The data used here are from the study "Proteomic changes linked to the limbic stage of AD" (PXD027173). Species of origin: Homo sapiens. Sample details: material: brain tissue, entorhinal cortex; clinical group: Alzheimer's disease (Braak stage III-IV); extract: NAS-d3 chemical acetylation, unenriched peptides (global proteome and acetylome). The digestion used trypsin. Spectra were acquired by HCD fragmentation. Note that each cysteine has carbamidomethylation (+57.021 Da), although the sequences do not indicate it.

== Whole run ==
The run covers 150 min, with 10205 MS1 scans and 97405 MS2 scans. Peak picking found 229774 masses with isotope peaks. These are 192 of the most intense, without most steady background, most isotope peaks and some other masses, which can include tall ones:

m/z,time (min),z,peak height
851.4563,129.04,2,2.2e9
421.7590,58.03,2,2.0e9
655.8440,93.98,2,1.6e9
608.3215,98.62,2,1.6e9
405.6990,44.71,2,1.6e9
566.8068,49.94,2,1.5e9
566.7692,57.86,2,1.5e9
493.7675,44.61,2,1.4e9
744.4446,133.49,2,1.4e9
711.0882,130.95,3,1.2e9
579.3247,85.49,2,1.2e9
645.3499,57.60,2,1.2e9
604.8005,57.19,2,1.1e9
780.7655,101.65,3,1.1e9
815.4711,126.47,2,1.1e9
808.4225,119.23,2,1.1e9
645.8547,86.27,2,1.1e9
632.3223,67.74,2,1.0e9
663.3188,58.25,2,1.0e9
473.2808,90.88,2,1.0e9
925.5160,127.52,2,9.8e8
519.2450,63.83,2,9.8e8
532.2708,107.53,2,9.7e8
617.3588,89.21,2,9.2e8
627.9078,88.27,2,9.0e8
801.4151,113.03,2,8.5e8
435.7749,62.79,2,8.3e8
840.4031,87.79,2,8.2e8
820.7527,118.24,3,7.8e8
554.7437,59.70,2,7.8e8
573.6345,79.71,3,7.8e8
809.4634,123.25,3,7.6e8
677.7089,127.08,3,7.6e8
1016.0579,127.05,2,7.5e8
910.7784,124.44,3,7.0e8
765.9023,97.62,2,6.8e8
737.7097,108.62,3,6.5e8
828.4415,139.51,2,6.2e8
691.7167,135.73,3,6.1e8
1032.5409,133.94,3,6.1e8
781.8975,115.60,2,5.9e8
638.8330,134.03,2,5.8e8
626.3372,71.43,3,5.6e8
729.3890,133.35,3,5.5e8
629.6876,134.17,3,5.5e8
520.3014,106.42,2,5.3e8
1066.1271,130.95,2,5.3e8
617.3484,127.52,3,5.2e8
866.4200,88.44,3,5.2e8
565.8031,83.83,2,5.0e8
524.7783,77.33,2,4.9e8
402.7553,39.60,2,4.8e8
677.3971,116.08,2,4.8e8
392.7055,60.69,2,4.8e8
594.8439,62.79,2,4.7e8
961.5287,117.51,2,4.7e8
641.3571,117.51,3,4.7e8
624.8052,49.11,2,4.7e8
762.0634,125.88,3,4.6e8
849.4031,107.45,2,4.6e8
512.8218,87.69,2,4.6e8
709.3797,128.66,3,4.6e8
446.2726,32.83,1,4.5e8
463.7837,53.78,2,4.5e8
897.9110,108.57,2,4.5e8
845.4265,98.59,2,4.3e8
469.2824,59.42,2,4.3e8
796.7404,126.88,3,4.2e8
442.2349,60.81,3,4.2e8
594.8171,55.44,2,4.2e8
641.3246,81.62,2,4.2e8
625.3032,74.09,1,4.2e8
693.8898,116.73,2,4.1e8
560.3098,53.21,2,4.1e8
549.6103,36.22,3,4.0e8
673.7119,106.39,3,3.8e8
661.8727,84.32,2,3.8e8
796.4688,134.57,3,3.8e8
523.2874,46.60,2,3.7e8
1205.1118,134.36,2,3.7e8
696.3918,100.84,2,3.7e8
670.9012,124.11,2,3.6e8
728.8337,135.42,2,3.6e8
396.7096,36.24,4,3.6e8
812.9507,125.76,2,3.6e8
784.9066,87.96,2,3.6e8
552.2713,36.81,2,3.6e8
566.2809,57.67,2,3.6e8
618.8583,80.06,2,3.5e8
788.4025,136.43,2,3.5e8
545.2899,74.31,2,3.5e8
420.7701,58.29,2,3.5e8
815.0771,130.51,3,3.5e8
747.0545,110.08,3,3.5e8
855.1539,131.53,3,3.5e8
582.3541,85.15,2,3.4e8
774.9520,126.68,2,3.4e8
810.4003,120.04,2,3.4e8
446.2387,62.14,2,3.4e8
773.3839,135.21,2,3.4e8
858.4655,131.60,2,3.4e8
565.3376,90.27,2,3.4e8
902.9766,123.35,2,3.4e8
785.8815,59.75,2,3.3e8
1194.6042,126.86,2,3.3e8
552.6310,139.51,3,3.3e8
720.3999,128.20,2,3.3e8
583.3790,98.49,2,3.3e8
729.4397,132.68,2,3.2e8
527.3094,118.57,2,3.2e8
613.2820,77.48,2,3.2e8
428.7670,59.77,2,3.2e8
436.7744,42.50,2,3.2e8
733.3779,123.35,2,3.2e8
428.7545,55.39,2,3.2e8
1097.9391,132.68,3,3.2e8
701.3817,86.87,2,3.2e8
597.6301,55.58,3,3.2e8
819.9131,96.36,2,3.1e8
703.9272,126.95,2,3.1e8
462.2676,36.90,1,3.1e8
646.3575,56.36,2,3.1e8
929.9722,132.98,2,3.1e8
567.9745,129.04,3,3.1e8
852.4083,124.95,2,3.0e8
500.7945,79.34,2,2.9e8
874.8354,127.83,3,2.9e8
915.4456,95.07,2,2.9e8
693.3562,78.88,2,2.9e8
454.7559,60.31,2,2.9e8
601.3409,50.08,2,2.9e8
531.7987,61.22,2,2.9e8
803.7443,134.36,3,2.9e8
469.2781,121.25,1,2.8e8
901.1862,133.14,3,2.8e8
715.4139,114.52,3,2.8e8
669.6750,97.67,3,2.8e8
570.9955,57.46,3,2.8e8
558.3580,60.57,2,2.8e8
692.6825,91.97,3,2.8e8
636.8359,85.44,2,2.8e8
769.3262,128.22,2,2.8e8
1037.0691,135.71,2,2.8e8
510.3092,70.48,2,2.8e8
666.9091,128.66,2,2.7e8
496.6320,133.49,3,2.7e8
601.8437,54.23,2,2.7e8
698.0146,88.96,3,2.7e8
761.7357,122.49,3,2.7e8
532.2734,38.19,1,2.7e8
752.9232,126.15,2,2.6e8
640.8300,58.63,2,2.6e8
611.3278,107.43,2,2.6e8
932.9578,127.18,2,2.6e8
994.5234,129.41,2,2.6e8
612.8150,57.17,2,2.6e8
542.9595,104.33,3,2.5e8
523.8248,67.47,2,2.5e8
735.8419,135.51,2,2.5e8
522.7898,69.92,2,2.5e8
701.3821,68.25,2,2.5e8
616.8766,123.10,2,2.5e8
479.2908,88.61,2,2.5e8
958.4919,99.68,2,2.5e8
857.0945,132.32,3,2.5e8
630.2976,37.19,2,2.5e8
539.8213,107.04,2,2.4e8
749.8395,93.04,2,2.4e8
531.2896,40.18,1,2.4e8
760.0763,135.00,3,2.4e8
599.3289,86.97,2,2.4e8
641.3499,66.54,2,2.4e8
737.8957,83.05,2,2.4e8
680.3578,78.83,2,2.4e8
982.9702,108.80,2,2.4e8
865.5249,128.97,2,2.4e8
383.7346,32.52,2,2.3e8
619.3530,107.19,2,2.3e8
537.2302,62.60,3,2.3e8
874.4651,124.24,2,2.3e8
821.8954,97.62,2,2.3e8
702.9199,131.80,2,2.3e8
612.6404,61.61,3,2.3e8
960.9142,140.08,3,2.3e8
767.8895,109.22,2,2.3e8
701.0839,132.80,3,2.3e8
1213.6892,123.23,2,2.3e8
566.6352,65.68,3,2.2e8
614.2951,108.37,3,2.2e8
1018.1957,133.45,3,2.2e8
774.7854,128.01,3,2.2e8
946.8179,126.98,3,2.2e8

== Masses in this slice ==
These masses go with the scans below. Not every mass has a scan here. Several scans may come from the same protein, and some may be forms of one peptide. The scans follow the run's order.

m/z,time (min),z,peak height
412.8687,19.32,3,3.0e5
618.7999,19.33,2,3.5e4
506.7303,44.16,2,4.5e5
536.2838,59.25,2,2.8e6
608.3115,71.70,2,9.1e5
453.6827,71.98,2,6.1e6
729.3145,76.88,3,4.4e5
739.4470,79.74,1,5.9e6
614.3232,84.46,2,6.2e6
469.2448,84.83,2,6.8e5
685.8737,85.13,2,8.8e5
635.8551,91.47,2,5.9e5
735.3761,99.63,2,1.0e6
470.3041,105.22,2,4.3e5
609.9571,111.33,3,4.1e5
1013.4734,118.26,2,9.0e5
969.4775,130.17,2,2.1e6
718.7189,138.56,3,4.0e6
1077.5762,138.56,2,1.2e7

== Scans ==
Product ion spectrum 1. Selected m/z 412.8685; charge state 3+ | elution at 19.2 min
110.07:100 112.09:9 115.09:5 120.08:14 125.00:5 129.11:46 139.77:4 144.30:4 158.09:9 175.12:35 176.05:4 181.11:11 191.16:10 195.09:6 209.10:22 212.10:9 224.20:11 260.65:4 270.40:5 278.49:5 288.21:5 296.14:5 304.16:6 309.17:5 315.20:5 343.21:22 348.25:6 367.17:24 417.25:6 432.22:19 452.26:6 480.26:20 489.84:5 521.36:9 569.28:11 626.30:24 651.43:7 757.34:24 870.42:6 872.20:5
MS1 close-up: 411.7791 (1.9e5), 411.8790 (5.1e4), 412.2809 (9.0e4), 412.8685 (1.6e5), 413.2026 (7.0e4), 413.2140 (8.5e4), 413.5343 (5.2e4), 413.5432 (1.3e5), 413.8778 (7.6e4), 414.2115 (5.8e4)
Possible peptides: {"HASAIMGHQER": "99%"}
Peak identities:
110.07 100 imm. H
112.09 9 imm. R-NH3
115.09 5 ?
120.08 14 ?
125.00 5 ?
129.11 46 ?
139.77 4 ?
144.30 4 ?
158.09 9 y1-NH3
175.12 35 y1
176.05 4 ?
181.11 11 a2
191.16 10 ?
195.09 6 int GH
209.10 22 b2
212.10 9 ?
224.20 11 ?
260.65 4 ?
270.40 5 ?
278.49 5 ?
288.21 5 ?
296.14 5 b3
304.16 6 y2
309.17 5 ?
315.20 5 ?
343.21 22 ?
348.25 6 ?
367.17 24 b4
417.25 6 ?
432.22 19 y3
452.26 6 a5
480.26 20 b5
489.84 5 ?
521.36 9 ?
569.28 11 y4
626.30 24 y5
651.43 7 ?
757.34 24 y6
870.42 6 y7
872.20 5 ?

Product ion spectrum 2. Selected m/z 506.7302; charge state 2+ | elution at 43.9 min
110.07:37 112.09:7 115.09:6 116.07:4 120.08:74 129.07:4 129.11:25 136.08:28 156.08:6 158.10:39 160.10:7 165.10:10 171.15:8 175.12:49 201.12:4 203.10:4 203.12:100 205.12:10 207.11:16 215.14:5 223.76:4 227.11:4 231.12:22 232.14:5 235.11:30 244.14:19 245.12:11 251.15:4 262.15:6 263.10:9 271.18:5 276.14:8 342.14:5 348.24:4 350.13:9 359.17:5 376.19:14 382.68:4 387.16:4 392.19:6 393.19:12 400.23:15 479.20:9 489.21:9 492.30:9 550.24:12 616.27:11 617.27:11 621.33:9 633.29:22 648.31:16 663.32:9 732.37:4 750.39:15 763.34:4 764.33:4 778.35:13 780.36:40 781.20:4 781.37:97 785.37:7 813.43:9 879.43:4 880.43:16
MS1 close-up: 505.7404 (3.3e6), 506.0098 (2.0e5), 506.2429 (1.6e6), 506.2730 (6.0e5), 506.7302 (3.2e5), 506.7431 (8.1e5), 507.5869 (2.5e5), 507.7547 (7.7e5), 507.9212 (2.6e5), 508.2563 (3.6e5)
Possible peptides: {"AYDLAGSCR": "80%", "anything else": "20%"}
Peak identities:
110.07 37 ?
112.09 7 imm. R-NH3
115.09 6 ?
116.07 4 ?
120.08 74 ?
129.07 4 ?
129.11 25 ?
136.08 28 imm. Y
156.08 6 ?
158.10 39 ?
160.10 7 ?
165.10 10 ?
171.15 8 ?
175.12 49 y1
201.12 4 ?
203.10 4 ?
203.12 100 ?
205.12 10 ?
207.11 16 a2
215.14 5 ?
223.76 4 ?
227.11 4 ?
231.12 22 ?
232.14 5 ?
235.11 30 b2
244.14 19 ?
245.12 11 ?
251.15 4 ?
262.15 6 ?
263.10 9 ?
271.18 5 ?
276.14 8 ?
342.14 5 ?
348.24 4 ?
350.13 9 b3
359.17 5 ?
376.19 14 ?
382.68 4 ?
387.16 4 ?
392.19 6 ?
393.19 12 ?
400.23 15 ?
479.20 9 y4
489.21 9 ?
492.30 9 ?
550.24 12 y5
616.27 11 ?
617.27 11 ?
621.33 9 ?
633.29 22 ?
648.31 16 ?
663.32 9 y6
732.37 4 ?
750.39 15 ?
763.34 4 ?
764.33 4 ?
778.35 13 y7
780.36 40 ?
781.20 4 ?
781.37 97 ?
785.37 7 ?
813.43 9 ?
879.43 4 ?
880.43 16 ?
Further peaks fit a co-eluting peptide: MVFQENSR, charge 2, m/z 505.74; its peaks: 231.12 b2, 262.15 y2, 376.19 y3, 633.29 y5, 780.36 y6, 879.43 y7

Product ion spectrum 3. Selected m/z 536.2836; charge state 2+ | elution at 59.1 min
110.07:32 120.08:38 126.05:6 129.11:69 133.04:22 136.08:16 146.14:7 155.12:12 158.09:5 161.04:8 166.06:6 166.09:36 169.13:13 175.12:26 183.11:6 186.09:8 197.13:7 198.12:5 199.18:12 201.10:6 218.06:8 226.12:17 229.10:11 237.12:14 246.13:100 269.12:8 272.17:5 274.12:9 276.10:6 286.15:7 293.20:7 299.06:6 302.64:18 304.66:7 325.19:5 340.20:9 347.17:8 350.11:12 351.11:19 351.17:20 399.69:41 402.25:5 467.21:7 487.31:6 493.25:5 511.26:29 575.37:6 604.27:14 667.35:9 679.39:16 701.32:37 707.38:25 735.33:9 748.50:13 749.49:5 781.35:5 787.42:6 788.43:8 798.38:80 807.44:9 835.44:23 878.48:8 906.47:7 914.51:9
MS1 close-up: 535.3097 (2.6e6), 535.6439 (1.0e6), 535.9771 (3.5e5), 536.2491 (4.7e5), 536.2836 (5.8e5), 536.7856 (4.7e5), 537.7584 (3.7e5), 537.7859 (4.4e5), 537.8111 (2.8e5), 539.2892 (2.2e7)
Possible peptides: {"ERPQPVQAF": "99%"}
Peak identities:
110.07 32 ?
120.08 38 imm. F
126.05 6 ?
129.11 69 ?
133.04 22 ?
136.08 16 ?
146.14 7 ?
155.12 12 ?
158.09 5 ?
161.04 8 ?
166.06 6 ?
166.09 36 y1
169.13 13 ?
175.12 26 ?
183.11 6 ?
186.09 8 ?
197.13 7 ?
198.12 5 ?
199.18 12 ?
201.10 6 ?
218.06 8 ?
226.12 17 ?
229.10 11 ?
237.12 14 y2
246.13 100 ?
269.12 8 b2-NH3
272.17 5 ?
274.12 9 ?
276.10 6 ?
286.15 7 b2
293.20 7 ?
299.06 6 ?
302.64 18 ?
304.66 7 b5++
325.19 5 ?
340.20 9 ?
347.17 8 y3-H2O
350.11 12 ?
351.11 19 ?
351.17 20 ?
399.69 41 ?
402.25 5 ?
467.21 7 ?
487.31 6 ?
493.25 5 b4-H2O
511.26 29 b4
575.37 6 ?
604.27 14 ?
667.35 9 ?
679.39 16 a6
701.32 37 ?
707.38 25 b6
735.33 9 ?
748.50 13 ?
749.49 5 ?
781.35 5 ?
787.42 6 ?
788.43 8 ?
798.38 80 ?
807.44 9 a7
835.44 23 b7
878.48 8 ?
906.47 7 b8
914.51 9 ?

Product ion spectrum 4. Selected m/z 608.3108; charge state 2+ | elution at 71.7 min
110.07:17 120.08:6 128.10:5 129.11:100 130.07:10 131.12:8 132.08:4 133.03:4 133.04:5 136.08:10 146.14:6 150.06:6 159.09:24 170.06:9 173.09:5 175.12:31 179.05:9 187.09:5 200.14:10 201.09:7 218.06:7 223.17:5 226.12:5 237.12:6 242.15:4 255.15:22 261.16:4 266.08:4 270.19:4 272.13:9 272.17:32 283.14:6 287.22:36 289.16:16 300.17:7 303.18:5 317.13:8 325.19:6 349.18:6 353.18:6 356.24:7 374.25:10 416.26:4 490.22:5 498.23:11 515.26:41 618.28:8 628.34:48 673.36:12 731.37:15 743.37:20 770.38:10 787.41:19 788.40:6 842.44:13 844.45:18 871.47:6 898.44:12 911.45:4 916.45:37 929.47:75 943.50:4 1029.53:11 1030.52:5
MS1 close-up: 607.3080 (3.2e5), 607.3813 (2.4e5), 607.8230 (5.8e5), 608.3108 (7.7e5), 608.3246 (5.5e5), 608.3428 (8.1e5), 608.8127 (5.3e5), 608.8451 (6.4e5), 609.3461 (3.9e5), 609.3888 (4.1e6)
Possible peptides: {"WLENGAEIQR": "99%"}
Peak identities:
110.07 17 ?
120.08 6 ?
128.10 5 ?
129.11 100 ?
130.07 10 ?
131.12 8 ?
132.08 4 ?
133.03 4 ?
133.04 5 ?
136.08 10 ?
146.14 6 ?
150.06 6 ?
159.09 24 imm. W
170.06 9 ?
173.09 5 ?
175.12 31 y1
179.05 9 ?
187.09 5 ?
200.14 10 ?
201.09 7 ?
218.06 7 ?
223.17 5 ?
226.12 5 ?
237.12 6 ?
242.15 4 ?
255.15 22 ?
261.16 4 ?
266.08 4 ?
270.19 4 ?
272.13 9 ?
272.17 32 a2
283.14 6 ?
287.22 36 ?
289.16 16 ?
300.17 7 b2
303.18 5 y2
317.13 8 ?
325.19 6 ?
349.18 6 ?
353.18 6 ?
356.24 7 ?
374.25 10 ?
416.26 4 y3
490.22 5 ?
498.23 11 ?
515.26 41 ?
618.28 8 ?
628.34 48 ?
673.36 12 y6
731.37 15 ?
743.37 20 ?
770.38 10 y7-NH3
787.41 19 y7
788.40 6 ?
842.44 13 ?
844.45 18 ?
871.47 6 ?
898.44 12 y8-H2O
911.45 4 ?
916.45 37 y8
929.47 75 ?
943.50 4 ?
1029.53 11 y9
1030.52 5 ?

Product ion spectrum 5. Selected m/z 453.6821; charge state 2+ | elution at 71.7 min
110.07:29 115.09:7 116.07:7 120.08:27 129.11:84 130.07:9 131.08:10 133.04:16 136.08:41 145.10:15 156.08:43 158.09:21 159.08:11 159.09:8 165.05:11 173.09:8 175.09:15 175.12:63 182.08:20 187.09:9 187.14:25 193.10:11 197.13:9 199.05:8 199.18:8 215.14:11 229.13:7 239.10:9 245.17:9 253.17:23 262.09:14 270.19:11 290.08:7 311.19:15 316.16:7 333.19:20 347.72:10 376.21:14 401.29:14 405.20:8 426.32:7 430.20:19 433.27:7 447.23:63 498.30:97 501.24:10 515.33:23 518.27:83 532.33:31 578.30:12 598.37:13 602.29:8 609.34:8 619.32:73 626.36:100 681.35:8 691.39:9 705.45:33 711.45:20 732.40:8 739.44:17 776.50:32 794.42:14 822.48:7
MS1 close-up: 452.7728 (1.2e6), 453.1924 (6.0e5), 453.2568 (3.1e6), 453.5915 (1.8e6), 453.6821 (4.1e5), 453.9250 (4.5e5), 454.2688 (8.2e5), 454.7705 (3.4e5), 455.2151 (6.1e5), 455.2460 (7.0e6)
Possible peptides: none found

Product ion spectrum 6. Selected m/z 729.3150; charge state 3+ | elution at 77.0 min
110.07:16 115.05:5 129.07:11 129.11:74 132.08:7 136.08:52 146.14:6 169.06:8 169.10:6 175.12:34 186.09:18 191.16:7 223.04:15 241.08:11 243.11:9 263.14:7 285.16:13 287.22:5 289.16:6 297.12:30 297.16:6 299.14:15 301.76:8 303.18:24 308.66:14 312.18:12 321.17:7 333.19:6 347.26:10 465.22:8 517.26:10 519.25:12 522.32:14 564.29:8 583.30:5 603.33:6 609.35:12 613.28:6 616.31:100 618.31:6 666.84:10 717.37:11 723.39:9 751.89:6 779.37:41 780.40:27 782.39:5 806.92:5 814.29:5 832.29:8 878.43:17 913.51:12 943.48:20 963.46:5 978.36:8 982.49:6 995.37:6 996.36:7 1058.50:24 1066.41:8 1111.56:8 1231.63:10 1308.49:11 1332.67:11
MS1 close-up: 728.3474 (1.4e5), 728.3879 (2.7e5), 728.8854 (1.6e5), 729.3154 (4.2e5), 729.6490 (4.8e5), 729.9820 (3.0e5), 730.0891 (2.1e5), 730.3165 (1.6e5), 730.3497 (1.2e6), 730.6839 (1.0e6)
Possible peptides: {"EEECHFYAGGQVYPGEASR": "99%"}
Peak identities:
110.07 16 imm. H
115.05 5 ?
129.07 11 ?
129.11 74 ?
132.08 7 ?
136.08 52 imm. Y
146.14 6 ?
169.06 8 ?
169.10 6 ?
175.12 34 y1
186.09 18 int AGG
191.16 7 ?
223.04 15 ?
241.08 11 b2-H2O
243.11 9 int GGQ
263.14 7 ?
285.16 13 ?
287.22 5 ?
289.16 6 ?
297.12 30 ?
297.16 6 ?
299.14 15 ?
301.76 8 ?
303.18 24 ?
308.66 14 y6++
312.18 12 ?
321.17 7 ?
333.19 6 y3
347.26 10 ?
465.22 8 ?
517.26 10 ?
519.25 12 y5
522.32 14 ?
564.29 8 ?
583.30 5 ?
603.33 6 ?
609.35 12 ?
613.28 6 ?
616.31 100 y6
618.31 6 ?
666.84 10 ?
717.37 11 ?
723.39 9 ?
751.89 6 ?
779.37 41 y7
780.40 27 ?
782.39 5 ?
806.92 5 ?
814.29 5 b6-H2O
832.29 8 b6
878.43 17 y8
913.51 12 ?
943.48 20 ?
963.46 5 ?
978.36 8 ?
982.49 6 ?
995.37 6 b7
996.36 7 b7 13C
1058.50 24 ?
1066.41 8 b8
1111.56 8 ?
1231.63 10 ?
1308.49 11 b11
1332.67 11 ?

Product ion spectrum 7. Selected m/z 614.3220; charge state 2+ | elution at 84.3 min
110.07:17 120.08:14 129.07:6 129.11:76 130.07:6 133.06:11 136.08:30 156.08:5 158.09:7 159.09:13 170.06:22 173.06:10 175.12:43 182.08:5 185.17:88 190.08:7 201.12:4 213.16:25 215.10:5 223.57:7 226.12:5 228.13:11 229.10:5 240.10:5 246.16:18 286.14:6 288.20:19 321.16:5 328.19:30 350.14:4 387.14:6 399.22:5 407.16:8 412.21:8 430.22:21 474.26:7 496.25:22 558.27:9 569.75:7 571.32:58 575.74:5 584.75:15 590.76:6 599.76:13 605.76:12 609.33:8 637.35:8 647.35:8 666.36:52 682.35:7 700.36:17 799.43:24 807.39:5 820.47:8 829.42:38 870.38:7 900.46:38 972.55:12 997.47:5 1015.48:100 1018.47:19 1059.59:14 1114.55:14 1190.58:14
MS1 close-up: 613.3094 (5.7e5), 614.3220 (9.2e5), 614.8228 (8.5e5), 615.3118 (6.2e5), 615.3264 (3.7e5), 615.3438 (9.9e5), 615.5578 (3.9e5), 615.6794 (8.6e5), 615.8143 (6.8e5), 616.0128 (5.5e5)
Possible peptides: {"IVDAYGIGTYR": "99%"}
Peak identities:
110.07 17 ?
120.08 14 ?
129.07 6 ?
129.11 76 ?
130.07 6 ?
133.06 11 ?
136.08 30 imm. Y
156.08 5 ?
158.09 7 y1-NH3
159.09 13 ?
170.06 22 ?
173.06 10 ?
175.12 43 y1
182.08 5 ?
185.17 88 a2
190.08 7 ?
201.12 4 ?
213.16 25 b2
215.10 5 int VD
223.57 7 ?
226.12 5 ?
228.13 11 int GIG
229.10 5 ?
240.10 5 ?
246.16 18 ?
286.14 6 int VDA
288.20 19 ?
321.16 5 y2-NH3
328.19 30 b3
350.14 4 int DAY
387.14 6 ?
399.22 5 b4
407.16 8 int DAYG
412.21 8 ?
430.22 21 ?
474.26 7 ?
496.25 22 y4
558.27 9 ?
569.75 7 ?
571.32 58 ?
575.74 5 ?
584.75 15 ?
590.76 6 ?
599.76 13 ?
605.76 12 ?
609.33 8 y5
637.35 8 ?
647.35 8 ?
666.36 52 y6
682.35 7 ?
700.36 17 ?
799.43 24 ?
807.39 5 ?
820.47 8 ?
829.42 38 y7
870.38 7 ?
900.46 38 y8
972.55 12 ?
997.47 5 y9-H2O
1015.48 100 y9
1018.47 19 ?
1059.59 14 ?
1114.55 14 y10
1190.58 14 ?

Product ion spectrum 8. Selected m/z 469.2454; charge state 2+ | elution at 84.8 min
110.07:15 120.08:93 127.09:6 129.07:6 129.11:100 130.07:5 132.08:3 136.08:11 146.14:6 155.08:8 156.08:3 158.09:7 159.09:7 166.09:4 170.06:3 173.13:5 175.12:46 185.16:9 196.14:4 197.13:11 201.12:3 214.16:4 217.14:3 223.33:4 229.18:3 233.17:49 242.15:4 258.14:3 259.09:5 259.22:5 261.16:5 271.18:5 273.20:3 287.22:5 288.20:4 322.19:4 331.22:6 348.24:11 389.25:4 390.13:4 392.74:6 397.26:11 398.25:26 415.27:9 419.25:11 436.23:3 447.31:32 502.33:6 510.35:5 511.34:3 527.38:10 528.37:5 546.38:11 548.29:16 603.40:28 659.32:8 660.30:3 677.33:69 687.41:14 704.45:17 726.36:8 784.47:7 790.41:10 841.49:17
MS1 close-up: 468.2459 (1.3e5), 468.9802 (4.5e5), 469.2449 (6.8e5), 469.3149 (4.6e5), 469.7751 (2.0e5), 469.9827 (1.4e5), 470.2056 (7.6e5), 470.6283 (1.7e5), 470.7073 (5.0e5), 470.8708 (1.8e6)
Possible peptides: {"FIEEMIR": "99%"}
Peak identities:
110.07 15 ?
120.08 93 imm. F
127.09 6 ?
129.07 6 ?
129.11 100 ?
130.07 5 ?
132.08 3 ?
136.08 11 ?
146.14 6 ?
155.08 8 ?
156.08 3 ?
158.09 7 y1-NH3
159.09 7 ?
166.09 4 ?
170.06 3 ?
173.13 5 ?
175.12 46 y1
185.16 9 ?
196.14 4 ?
197.13 11 ?
201.12 3 ?
214.16 4 ?
217.14 3 ?
223.33 4 ?
229.18 3 ?
233.17 49 a2
242.15 4 ?
258.14 3 ?
259.09 5 ?
259.22 5 ?
261.16 5 b2
271.18 5 y2-NH3
273.20 3 ?
287.22 5 ?
288.20 4 y2
322.19 4 ?
331.22 6 ?
348.24 11 ?
389.25 4 ?
390.13 4 int EEM
392.74 6 ?
397.26 11 ?
398.25 26 ?
415.27 9 ?
419.25 11 y3
436.23 3 ?
447.31 32 ?
502.33 6 ?
510.35 5 ?
511.34 3 ?
527.38 10 ?
528.37 5 ?
546.38 11 ?
548.29 16 y4
603.40 28 ?
659.32 8 y5-H2O
660.30 3 y5-NH3
677.33 69 y5
687.41 14 ?
704.45 17 ?
726.36 8 ?
784.47 7 ?
790.41 10 y6
841.49 17 ?

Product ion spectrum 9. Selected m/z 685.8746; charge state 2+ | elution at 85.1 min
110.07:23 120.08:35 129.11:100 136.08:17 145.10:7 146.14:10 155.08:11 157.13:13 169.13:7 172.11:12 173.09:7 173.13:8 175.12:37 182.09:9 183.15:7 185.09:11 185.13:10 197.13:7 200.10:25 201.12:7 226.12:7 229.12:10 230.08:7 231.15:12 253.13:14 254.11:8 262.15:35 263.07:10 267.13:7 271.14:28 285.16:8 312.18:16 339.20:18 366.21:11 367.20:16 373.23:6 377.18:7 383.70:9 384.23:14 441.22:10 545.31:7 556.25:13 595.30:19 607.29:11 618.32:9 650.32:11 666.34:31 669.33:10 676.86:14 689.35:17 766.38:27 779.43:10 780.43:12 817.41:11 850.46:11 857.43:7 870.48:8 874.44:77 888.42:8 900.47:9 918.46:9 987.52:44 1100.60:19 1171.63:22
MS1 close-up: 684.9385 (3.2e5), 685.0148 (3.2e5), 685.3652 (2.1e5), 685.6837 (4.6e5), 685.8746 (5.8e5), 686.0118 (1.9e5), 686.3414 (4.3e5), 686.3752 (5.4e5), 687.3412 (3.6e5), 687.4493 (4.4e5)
Possible peptides: {"QAALLGQALQDSR": "99%"}
Peak identities:
110.07 23 ?
120.08 35 ?
129.11 100 ?
136.08 17 ?
145.10 7 ?
146.14 10 ?
155.08 11 ?
157.13 13 int AL-CO
169.13 7 ?
172.11 12 a2
173.09 7 ?
173.13 8 ?
175.12 37 y1
182.09 9 b2-H2O
183.15 7 ?
185.09 11 ?
185.13 10 int AL
197.13 7 ?
200.10 25 b2
201.12 7 ?
226.12 7 ?
229.12 10 ?
230.08 7 ?
231.15 12 ?
253.13 14 b3-H2O
254.11 8 b3-NH3
262.15 35 y2
263.07 10 ?
267.13 7 ?
271.14 28 b3
285.16 8 ?
312.18 16 ?
339.20 18 ?
366.21 11 b4-H2O
367.20 16 b4-NH3
373.23 6 ?
377.18 7 y3
383.70 9 ?
384.23 14 b4
441.22 10 ?
545.31 7 ?
556.25 13 ?
595.30 19 ?
607.29 11 ?
618.32 9 y5
650.32 11 ?
666.34 31 ?
669.33 10 ?
676.86 14 parent-H2O++
689.35 17 y6
766.38 27 ?
779.43 10 ?
780.43 12 ?
817.41 11 y7
850.46 11 ?
857.43 7 ?
870.48 8 ?
874.44 77 y8
888.42 8 ?
900.47 9 ?
918.46 9 ?
987.52 44 y9
1100.60 19 y10
1171.63 22 y11

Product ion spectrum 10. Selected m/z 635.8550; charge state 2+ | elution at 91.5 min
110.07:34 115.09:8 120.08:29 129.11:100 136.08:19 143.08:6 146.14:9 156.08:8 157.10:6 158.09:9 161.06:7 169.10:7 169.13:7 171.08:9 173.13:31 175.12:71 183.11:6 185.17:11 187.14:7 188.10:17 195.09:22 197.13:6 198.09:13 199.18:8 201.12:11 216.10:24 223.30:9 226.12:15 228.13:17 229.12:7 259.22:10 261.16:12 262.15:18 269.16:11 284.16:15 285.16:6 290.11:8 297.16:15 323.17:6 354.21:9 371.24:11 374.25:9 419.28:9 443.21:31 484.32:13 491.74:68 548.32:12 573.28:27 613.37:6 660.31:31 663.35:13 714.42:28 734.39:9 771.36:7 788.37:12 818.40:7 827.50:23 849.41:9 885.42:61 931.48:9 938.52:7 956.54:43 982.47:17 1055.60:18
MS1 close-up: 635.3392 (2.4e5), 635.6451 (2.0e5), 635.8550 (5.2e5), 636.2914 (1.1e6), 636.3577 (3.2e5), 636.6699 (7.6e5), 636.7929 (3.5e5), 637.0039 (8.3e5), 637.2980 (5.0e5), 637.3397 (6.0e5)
Possible peptides: {"NTVEITELPVR": "99%"}
Peak identities:
110.07 34 ?
115.09 8 ?
120.08 29 ?
129.11 100 ?
136.08 19 ?
143.08 6 ?
146.14 9 ?
156.08 8 ?
157.10 6 ?
158.09 9 y1-NH3
161.06 7 ?
169.10 7 ?
169.13 7 ?
171.08 9 ?
173.13 31 ?
175.12 71 y1
183.11 6 ?
185.17 11 ?
187.14 7 ?
188.10 17 a2
195.09 22 ?
197.13 6 ?
198.09 13 b2-H2O
199.18 8 ?
201.12 11 ?
216.10 24 b2
223.30 9 ?
226.12 15 ?
228.13 17 ?
229.12 7 ?
259.22 10 ?
261.16 12 ?
262.15 18 ?
269.16 11 ?
284.16 15 ?
285.16 6 ?
290.11 8 ?
297.16 15 b3-H2O
323.17 6 ?
354.21 9 y3-NH3
371.24 11 y3
374.25 9 ?
419.28 9 ?
443.21 31 ?
484.32 13 y4
491.74 68 ?
548.32 12 ?
573.28 27 ?
613.37 6 y5
660.31 31 ?
663.35 13 ?
714.42 28 y6
734.39 9 ?
771.36 7 ?
788.37 12 ?
818.40 7 ?
827.50 23 y7
849.41 9 ?
885.42 61 ?
931.48 9 ?
938.52 7 y8-H2O
956.54 43 y8
982.47 17 ?
1055.60 18 y9

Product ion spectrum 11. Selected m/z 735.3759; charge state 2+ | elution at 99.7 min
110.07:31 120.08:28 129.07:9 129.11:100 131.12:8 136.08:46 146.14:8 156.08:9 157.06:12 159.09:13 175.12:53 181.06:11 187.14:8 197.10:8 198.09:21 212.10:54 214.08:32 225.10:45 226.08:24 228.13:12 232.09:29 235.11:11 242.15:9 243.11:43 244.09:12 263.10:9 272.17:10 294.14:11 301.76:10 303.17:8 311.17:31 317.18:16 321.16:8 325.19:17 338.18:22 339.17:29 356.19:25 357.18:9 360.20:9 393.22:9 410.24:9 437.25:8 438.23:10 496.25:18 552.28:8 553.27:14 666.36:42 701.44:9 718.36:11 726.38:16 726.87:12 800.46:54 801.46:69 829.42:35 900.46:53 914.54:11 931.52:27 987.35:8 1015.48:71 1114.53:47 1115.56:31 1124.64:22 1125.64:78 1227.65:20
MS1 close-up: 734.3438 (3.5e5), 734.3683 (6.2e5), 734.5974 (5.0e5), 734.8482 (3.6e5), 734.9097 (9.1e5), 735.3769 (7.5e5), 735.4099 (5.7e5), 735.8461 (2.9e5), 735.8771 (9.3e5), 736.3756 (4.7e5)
Against scan 7, this peptide measures about 242.11 Da heavier. Recurring here: scan 7's y1, y4, y6, y7, y8 and y9.
Possible peptides: {"QNIVDAYGIGTYR": "99%"}
Peak identities:
110.07 31 ?
120.08 28 ?
129.07 9 ?
129.11 100 ?
131.12 8 ?
136.08 46 imm. Y
146.14 8 ?
156.08 9 ?
157.06 12 ?
159.09 13 ?
175.12 53 y1
181.06 11 ?
187.14 8 ?
197.10 8 ?
198.09 21 ?
212.10 54 ?
214.08 32 ?
225.10 45 b2-H2O
226.08 24 b2-NH3
228.13 12 int NI
232.09 29 ?
235.11 11 int AY
242.15 9 ?
243.11 43 b2
244.09 12 ?
263.10 9 ?
272.17 10 ?
294.14 11 ?
301.76 10 ?
303.17 8 ?
311.17 31 ?
317.18 16 ?
321.16 8 y2-NH3
325.19 17 ?
338.18 22 y2
339.17 29 b3-NH3
356.19 25 b3
357.18 9 ?
360.20 9 ?
393.22 9 ?
410.24 9 ?
437.25 8 b4-H2O
438.23 10 b4-NH3
496.25 18 y4
552.28 8 b5-H2O
553.27 14 b5-NH3
666.36 42 y6
701.44 9 ?
718.36 11 ?
726.38 16 ?
726.87 12 parent-NH3++
800.46 54 ?
801.46 69 ?
829.42 35 y7
900.46 53 y8
914.54 11 ?
931.52 27 ?
987.35 8 ?
1015.48 71 y9
1114.53 47 ?
1115.56 31 ?
1124.64 22 ?
1125.64 78 ?
1227.65 20 ?

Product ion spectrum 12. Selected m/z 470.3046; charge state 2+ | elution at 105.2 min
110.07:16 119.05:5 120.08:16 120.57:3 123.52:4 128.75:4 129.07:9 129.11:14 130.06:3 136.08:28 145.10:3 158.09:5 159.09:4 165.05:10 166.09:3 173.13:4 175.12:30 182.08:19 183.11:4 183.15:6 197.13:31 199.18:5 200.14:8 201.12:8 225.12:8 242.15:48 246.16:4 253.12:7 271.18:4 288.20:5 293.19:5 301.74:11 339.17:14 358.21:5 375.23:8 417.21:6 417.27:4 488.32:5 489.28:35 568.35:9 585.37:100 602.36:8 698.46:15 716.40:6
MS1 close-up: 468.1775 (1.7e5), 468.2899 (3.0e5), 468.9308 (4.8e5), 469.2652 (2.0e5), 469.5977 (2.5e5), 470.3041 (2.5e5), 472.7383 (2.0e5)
Possible peptides: {"GALLPLSIR": "99%"}
Peak identities:
110.07 16 ?
119.05 5 ?
120.08 16 ?
120.57 3 ?
123.52 4 ?
128.75 4 ?
129.07 9 b2
129.11 14 ?
130.06 3 ?
136.08 28 ?
145.10 3 ?
158.09 5 y1-NH3
159.09 4 ?
165.05 10 ?
166.09 3 ?
173.13 4 int LS-CO
175.12 30 y1
182.08 19 ?
183.11 4 int LS-H2O
183.15 6 ?
197.13 31 ?
199.18 5 ?
200.14 8 ?
201.12 8 int LS
225.12 8 ?
242.15 48 b3
246.16 4 ?
253.12 7 ?
271.18 4 y2-NH3
288.20 5 y2
293.19 5 y5++
301.74 11 ?
339.17 14 ?
358.21 5 y3-NH3
375.23 8 y3
417.21 6 ?
417.27 4 ?
488.32 5 y4
489.28 35 ?
568.35 9 y5-NH3
585.37 100 y5
602.36 8 ?
698.46 15 y6
716.40 6 ?

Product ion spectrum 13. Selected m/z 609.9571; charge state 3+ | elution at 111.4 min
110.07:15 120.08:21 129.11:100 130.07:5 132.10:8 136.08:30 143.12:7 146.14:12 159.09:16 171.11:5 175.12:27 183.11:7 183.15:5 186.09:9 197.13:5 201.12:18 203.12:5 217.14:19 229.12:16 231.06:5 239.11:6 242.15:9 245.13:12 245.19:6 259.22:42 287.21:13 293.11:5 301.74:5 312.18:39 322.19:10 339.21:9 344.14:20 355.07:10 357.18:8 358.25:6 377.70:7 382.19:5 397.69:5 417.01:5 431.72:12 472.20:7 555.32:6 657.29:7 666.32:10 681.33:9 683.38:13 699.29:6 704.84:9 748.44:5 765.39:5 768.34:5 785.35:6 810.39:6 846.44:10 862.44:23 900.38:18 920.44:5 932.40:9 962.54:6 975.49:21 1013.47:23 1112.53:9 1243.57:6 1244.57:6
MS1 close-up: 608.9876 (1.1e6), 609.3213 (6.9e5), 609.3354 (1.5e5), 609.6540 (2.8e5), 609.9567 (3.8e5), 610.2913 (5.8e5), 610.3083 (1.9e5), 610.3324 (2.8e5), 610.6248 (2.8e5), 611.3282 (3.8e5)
Possible peptides: {"IDDLQMVLN[Deamidated]QTEDHR": "99%"}
Peak identities:
110.07 15 imm. H
120.08 21 ?
129.11 100 ?
130.07 5 ?
132.10 8 ?
136.08 30 ?
143.12 7 ?
146.14 12 ?
159.09 16 ?
171.11 5 ?
175.12 27 y1
183.11 7 ?
183.15 5 ?
186.09 9 ?
197.13 5 ?
201.12 18 a2
203.12 5 ?
217.14 19 ?
229.12 16 b2
231.06 5 ?
239.11 6 ?
242.15 9 ?
245.13 12 ?
245.19 6 ?
259.22 42 ?
287.21 13 ?
293.11 5 ?
301.74 5 ?
312.18 39 y2
322.19 10 ?
339.21 9 ?
344.14 20 b3
355.07 10 ?
357.18 8 int DLQ
358.25 6 ?
377.70 7 ?
382.19 5 ?
397.69 5 ?
417.01 5 ?
431.72 12 ?
472.20 7 int DDLQ
555.32 6 ?
657.29 7 y5
666.32 10 ?
681.33 9 ?
683.38 13 ?
699.29 6 ?
704.84 9 ?
748.44 5 ?
765.39 5 ?
768.34 5 ?
785.35 6 y6
810.39 6 ?
846.44 10 ?
862.44 23 ?
900.38 18 y7
920.44 5 ?
932.40 9 ?
962.54 6 ?
975.49 21 ?
1013.47 23 y8
1112.53 9 y9
1243.57 6 y10
1244.57 6 y10 13C

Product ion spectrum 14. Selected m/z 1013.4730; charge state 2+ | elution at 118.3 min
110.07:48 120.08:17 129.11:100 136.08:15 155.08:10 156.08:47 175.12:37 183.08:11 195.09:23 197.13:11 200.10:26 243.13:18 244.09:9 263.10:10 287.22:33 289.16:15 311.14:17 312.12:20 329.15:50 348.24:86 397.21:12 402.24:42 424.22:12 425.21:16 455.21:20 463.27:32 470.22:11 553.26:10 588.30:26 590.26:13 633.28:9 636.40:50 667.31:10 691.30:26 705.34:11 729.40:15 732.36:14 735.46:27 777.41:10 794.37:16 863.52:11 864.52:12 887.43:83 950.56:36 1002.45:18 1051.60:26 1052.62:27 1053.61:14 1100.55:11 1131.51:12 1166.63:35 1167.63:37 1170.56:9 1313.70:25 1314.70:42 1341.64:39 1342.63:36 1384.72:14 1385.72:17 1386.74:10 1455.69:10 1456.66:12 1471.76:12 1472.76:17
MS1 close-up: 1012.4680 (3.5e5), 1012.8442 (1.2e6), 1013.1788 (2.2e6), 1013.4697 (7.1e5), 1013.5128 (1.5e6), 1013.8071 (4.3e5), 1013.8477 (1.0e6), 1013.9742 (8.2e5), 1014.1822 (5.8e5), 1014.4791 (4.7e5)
Possible peptides: {"QAEIENPLEDPVTGDYVH": "99%"}
Peak identities:
110.07 48 imm. H
120.08 17 ?
129.11 100 ?
136.08 15 imm. Y
155.08 10 ?
156.08 47 y1
175.12 37 ?
183.08 11 b2-NH3
195.09 23 ?
197.13 11 ?
200.10 26 b2
243.13 18 ?
244.09 9 ?
263.10 10 ?
287.22 33 ?
289.16 15 ?
311.14 17 b3-H2O
312.12 20 b3-NH3
329.15 50 b3
348.24 86 ?
397.21 12 ?
402.24 42 ?
424.22 12 b4-H2O
425.21 16 b4-NH3
455.21 20 int PLED
463.27 32 ?
470.22 11 int PVTGD
553.26 10 b5-H2O
588.30 26 ?
590.26 13 y5
633.28 9 ?
636.40 50 ?
667.31 10 b6-H2O
691.30 26 y6
705.34 11 ?
729.40 15 ?
732.36 14 ?
735.46 27 ?
777.41 10 ?
794.37 16 ?
863.52 11 ?
864.52 12 ?
887.43 83 y8
950.56 36 ?
1002.45 18 y9
1051.60 26 ?
1052.62 27 ?
1053.61 14 ?
1100.55 11 ?
1131.51 12 y10
1166.63 35 ?
1167.63 37 ?
1170.56 9 ?
1313.70 25 ?
1314.70 42 ?
1341.64 39 y12
1342.63 36 ?
1384.72 14 ?
1385.72 17 ?
1386.74 10 ?
1455.69 10 y13
1456.66 12 ?
1471.76 12 ?
1472.76 17 ?

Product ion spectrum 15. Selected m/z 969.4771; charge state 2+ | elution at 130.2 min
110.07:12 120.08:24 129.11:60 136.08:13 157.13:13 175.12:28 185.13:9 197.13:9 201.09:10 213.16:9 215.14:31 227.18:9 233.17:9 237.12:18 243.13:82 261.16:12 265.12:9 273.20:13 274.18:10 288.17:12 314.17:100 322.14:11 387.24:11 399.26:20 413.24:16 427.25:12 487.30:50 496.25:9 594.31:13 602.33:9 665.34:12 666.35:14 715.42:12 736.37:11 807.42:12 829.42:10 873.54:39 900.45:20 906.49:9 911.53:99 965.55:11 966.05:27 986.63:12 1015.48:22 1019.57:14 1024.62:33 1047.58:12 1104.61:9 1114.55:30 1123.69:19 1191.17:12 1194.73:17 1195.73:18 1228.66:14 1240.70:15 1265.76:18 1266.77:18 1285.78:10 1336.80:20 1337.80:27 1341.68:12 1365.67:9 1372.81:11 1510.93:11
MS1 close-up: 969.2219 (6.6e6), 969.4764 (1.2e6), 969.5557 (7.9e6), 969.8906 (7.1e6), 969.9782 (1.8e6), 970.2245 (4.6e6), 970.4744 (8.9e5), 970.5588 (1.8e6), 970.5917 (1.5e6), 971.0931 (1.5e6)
Relative to scan 11, this peptide measures about 468.20 Da heavier. Shared peaks include scan 11's y1, y4, y6, y7, y8 and y9.
Possible peptides: {"TYGFQNIVDAYGIGTYR": "99%"}
Peak identities:
110.07 12 ?
120.08 24 imm. F
129.11 60 ?
136.08 13 imm. Y
157.13 13 ?
175.12 28 y1
185.13 9 ?
197.13 9 ?
201.09 10 ?
213.16 9 ?
215.14 31 ?
227.18 9 ?
233.17 9 ?
237.12 18 a2
243.13 82 ?
261.16 12 ?
265.12 9 b2
273.20 13 ?
274.18 10 ?
288.17 12 ?
314.17 100 ?
322.14 11 b3
387.24 11 ?
399.26 20 ?
413.24 16 ?
427.25 12 ?
487.30 50 ?
496.25 9 y4
594.31 13 ?
602.33 9 ?
665.34 12 ?
666.35 14 y6
715.42 12 ?
736.37 11 ?
807.42 12 ?
829.42 10 y7
873.54 39 ?
900.45 20 y8
906.49 9 ?
911.53 99 ?
965.55 11 ?
966.05 27 ?
986.63 12 ?
1015.48 22 y9
1019.57 14 ?
1024.62 33 ?
1047.58 12 ?
1104.61 9 ?
1114.55 30 y10
1123.69 19 ?
1191.17 12 ?
1194.73 17 ?
1195.73 18 ?
1228.66 14 ?
1240.70 15 ?
1265.76 18 ?
1266.77 18 ?
1285.78 10 ?
1336.80 20 ?
1337.80 27 ?
1341.68 12 y12
1365.67 9 ?
1372.81 11 ?
1510.93 11 ?

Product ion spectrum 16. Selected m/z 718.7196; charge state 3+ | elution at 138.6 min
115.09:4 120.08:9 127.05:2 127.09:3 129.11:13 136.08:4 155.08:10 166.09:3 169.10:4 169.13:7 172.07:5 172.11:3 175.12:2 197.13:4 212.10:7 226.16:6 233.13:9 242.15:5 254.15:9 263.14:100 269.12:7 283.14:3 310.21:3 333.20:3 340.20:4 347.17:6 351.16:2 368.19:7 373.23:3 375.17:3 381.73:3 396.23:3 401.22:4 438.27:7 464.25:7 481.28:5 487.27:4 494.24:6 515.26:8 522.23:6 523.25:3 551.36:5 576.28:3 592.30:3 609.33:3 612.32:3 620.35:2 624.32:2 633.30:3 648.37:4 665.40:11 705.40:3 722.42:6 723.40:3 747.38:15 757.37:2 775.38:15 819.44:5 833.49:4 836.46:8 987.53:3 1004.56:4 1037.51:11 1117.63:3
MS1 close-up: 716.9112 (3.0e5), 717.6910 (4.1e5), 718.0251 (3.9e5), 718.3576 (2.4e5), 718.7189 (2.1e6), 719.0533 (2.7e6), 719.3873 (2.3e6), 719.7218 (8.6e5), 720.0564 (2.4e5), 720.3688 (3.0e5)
Possible peptides: {"GNPVLQLNPALPGVFGGPYPF": "98%"}
Peak identities:
115.09 4 ?
120.08 9 imm. F
127.05 2 ?
127.09 3 int PG-CO
129.11 13 ?
136.08 4 imm. Y
155.08 10 int PG
166.09 3 y1
169.10 4 int PA
169.13 7 int PV-CO
172.07 5 b2
172.11 3 ?
175.12 2 ?
197.13 4 int PV
212.10 7 int NP
226.16 6 ?
233.13 9 ?
242.15 5 int LQ
254.15 9 int PGV
263.14 100 y2
269.12 7 b3
283.14 3 int NPA
310.21 3 int PVL
333.20 3 ?
340.20 4 a4
347.17 6 ?
351.16 2 b4-NH3
368.19 7 b4
373.23 3 ?
375.17 3 int GGPY
381.73 3 ?
396.23 3 int LNPA
401.22 4 int PGVF
438.27 7 int PVLQ
464.25 7 b5-NH3
481.28 5 b5
487.27 4 ?
494.24 6 ?
515.26 8 int PGVFGG
522.23 6 ?
523.25 3 ?
551.36 5 int PVLQL
576.28 3 ?
592.30 3 b6-NH3
609.33 3 b6
612.32 3 ?
620.35 2 ?
624.32 2 ?
633.30 3 ?
648.37 4 ?
665.40 11 int PVLQLN
705.40 3 ?
722.42 6 b7
723.40 3 ?
747.38 15 ?
757.37 2 ?
775.38 15 ?
819.44 5 b8-NH3
833.49 4 ?
836.46 8 b8
987.53 3 b10-NH3
1004.56 4 b10
1037.51 11 y10
1117.63 3 b11

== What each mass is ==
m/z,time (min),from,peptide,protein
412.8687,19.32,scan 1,HASAIMGHQER,KIAA1217
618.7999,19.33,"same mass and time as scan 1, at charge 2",HASAIMGHQER,KIAA1217
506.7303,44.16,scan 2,AYDLAGSCR (uncertain),"TOP2B, if the peptide is right"
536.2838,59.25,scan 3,ERPQPVQAF,C1orf198
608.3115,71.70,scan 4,WLENGAEIQR,ASPA
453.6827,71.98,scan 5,not assigned,-
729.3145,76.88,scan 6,EEECHFYAGGQVYPGEASR,PRDX4
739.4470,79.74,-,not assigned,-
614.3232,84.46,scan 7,IVDAYGIGTYR,ATP6V0A1
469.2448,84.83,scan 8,FIEEMIR,GALE
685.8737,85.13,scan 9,QAALLGQALQDSR,TXNRD1
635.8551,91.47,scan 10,NTVEITELPVR,TOP2B
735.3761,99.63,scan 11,QNIVDAYGIGTYR,ATP6V0A1
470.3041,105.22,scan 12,GALLPLSIR,EXOC2
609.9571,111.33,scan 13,IDDLQMVLN[Deamidated]QTEDHR,ATP6V0A1
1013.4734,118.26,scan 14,QAEIENPLEDPVTGDYVH,ATP6V0A1
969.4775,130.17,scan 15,TYGFQNIVDAYGIGTYR,ATP6V0A1
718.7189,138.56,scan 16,GNPVLQLNPALPGVFGGPYPF,ATP6V0A1
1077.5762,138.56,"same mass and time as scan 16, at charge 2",GNPVLQLNPALPGVFGGPYPF,ATP6V0A1

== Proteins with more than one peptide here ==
- Scans 7, 11, 13, 14, 15 and 16: 6 peptides of V-type proton ATPase 116 kDa subunit a 1 (ATP6V0A1, Q93050). These scans cover residues 199-216, 265-279, 371-387 and 496-516 of its 837 residues.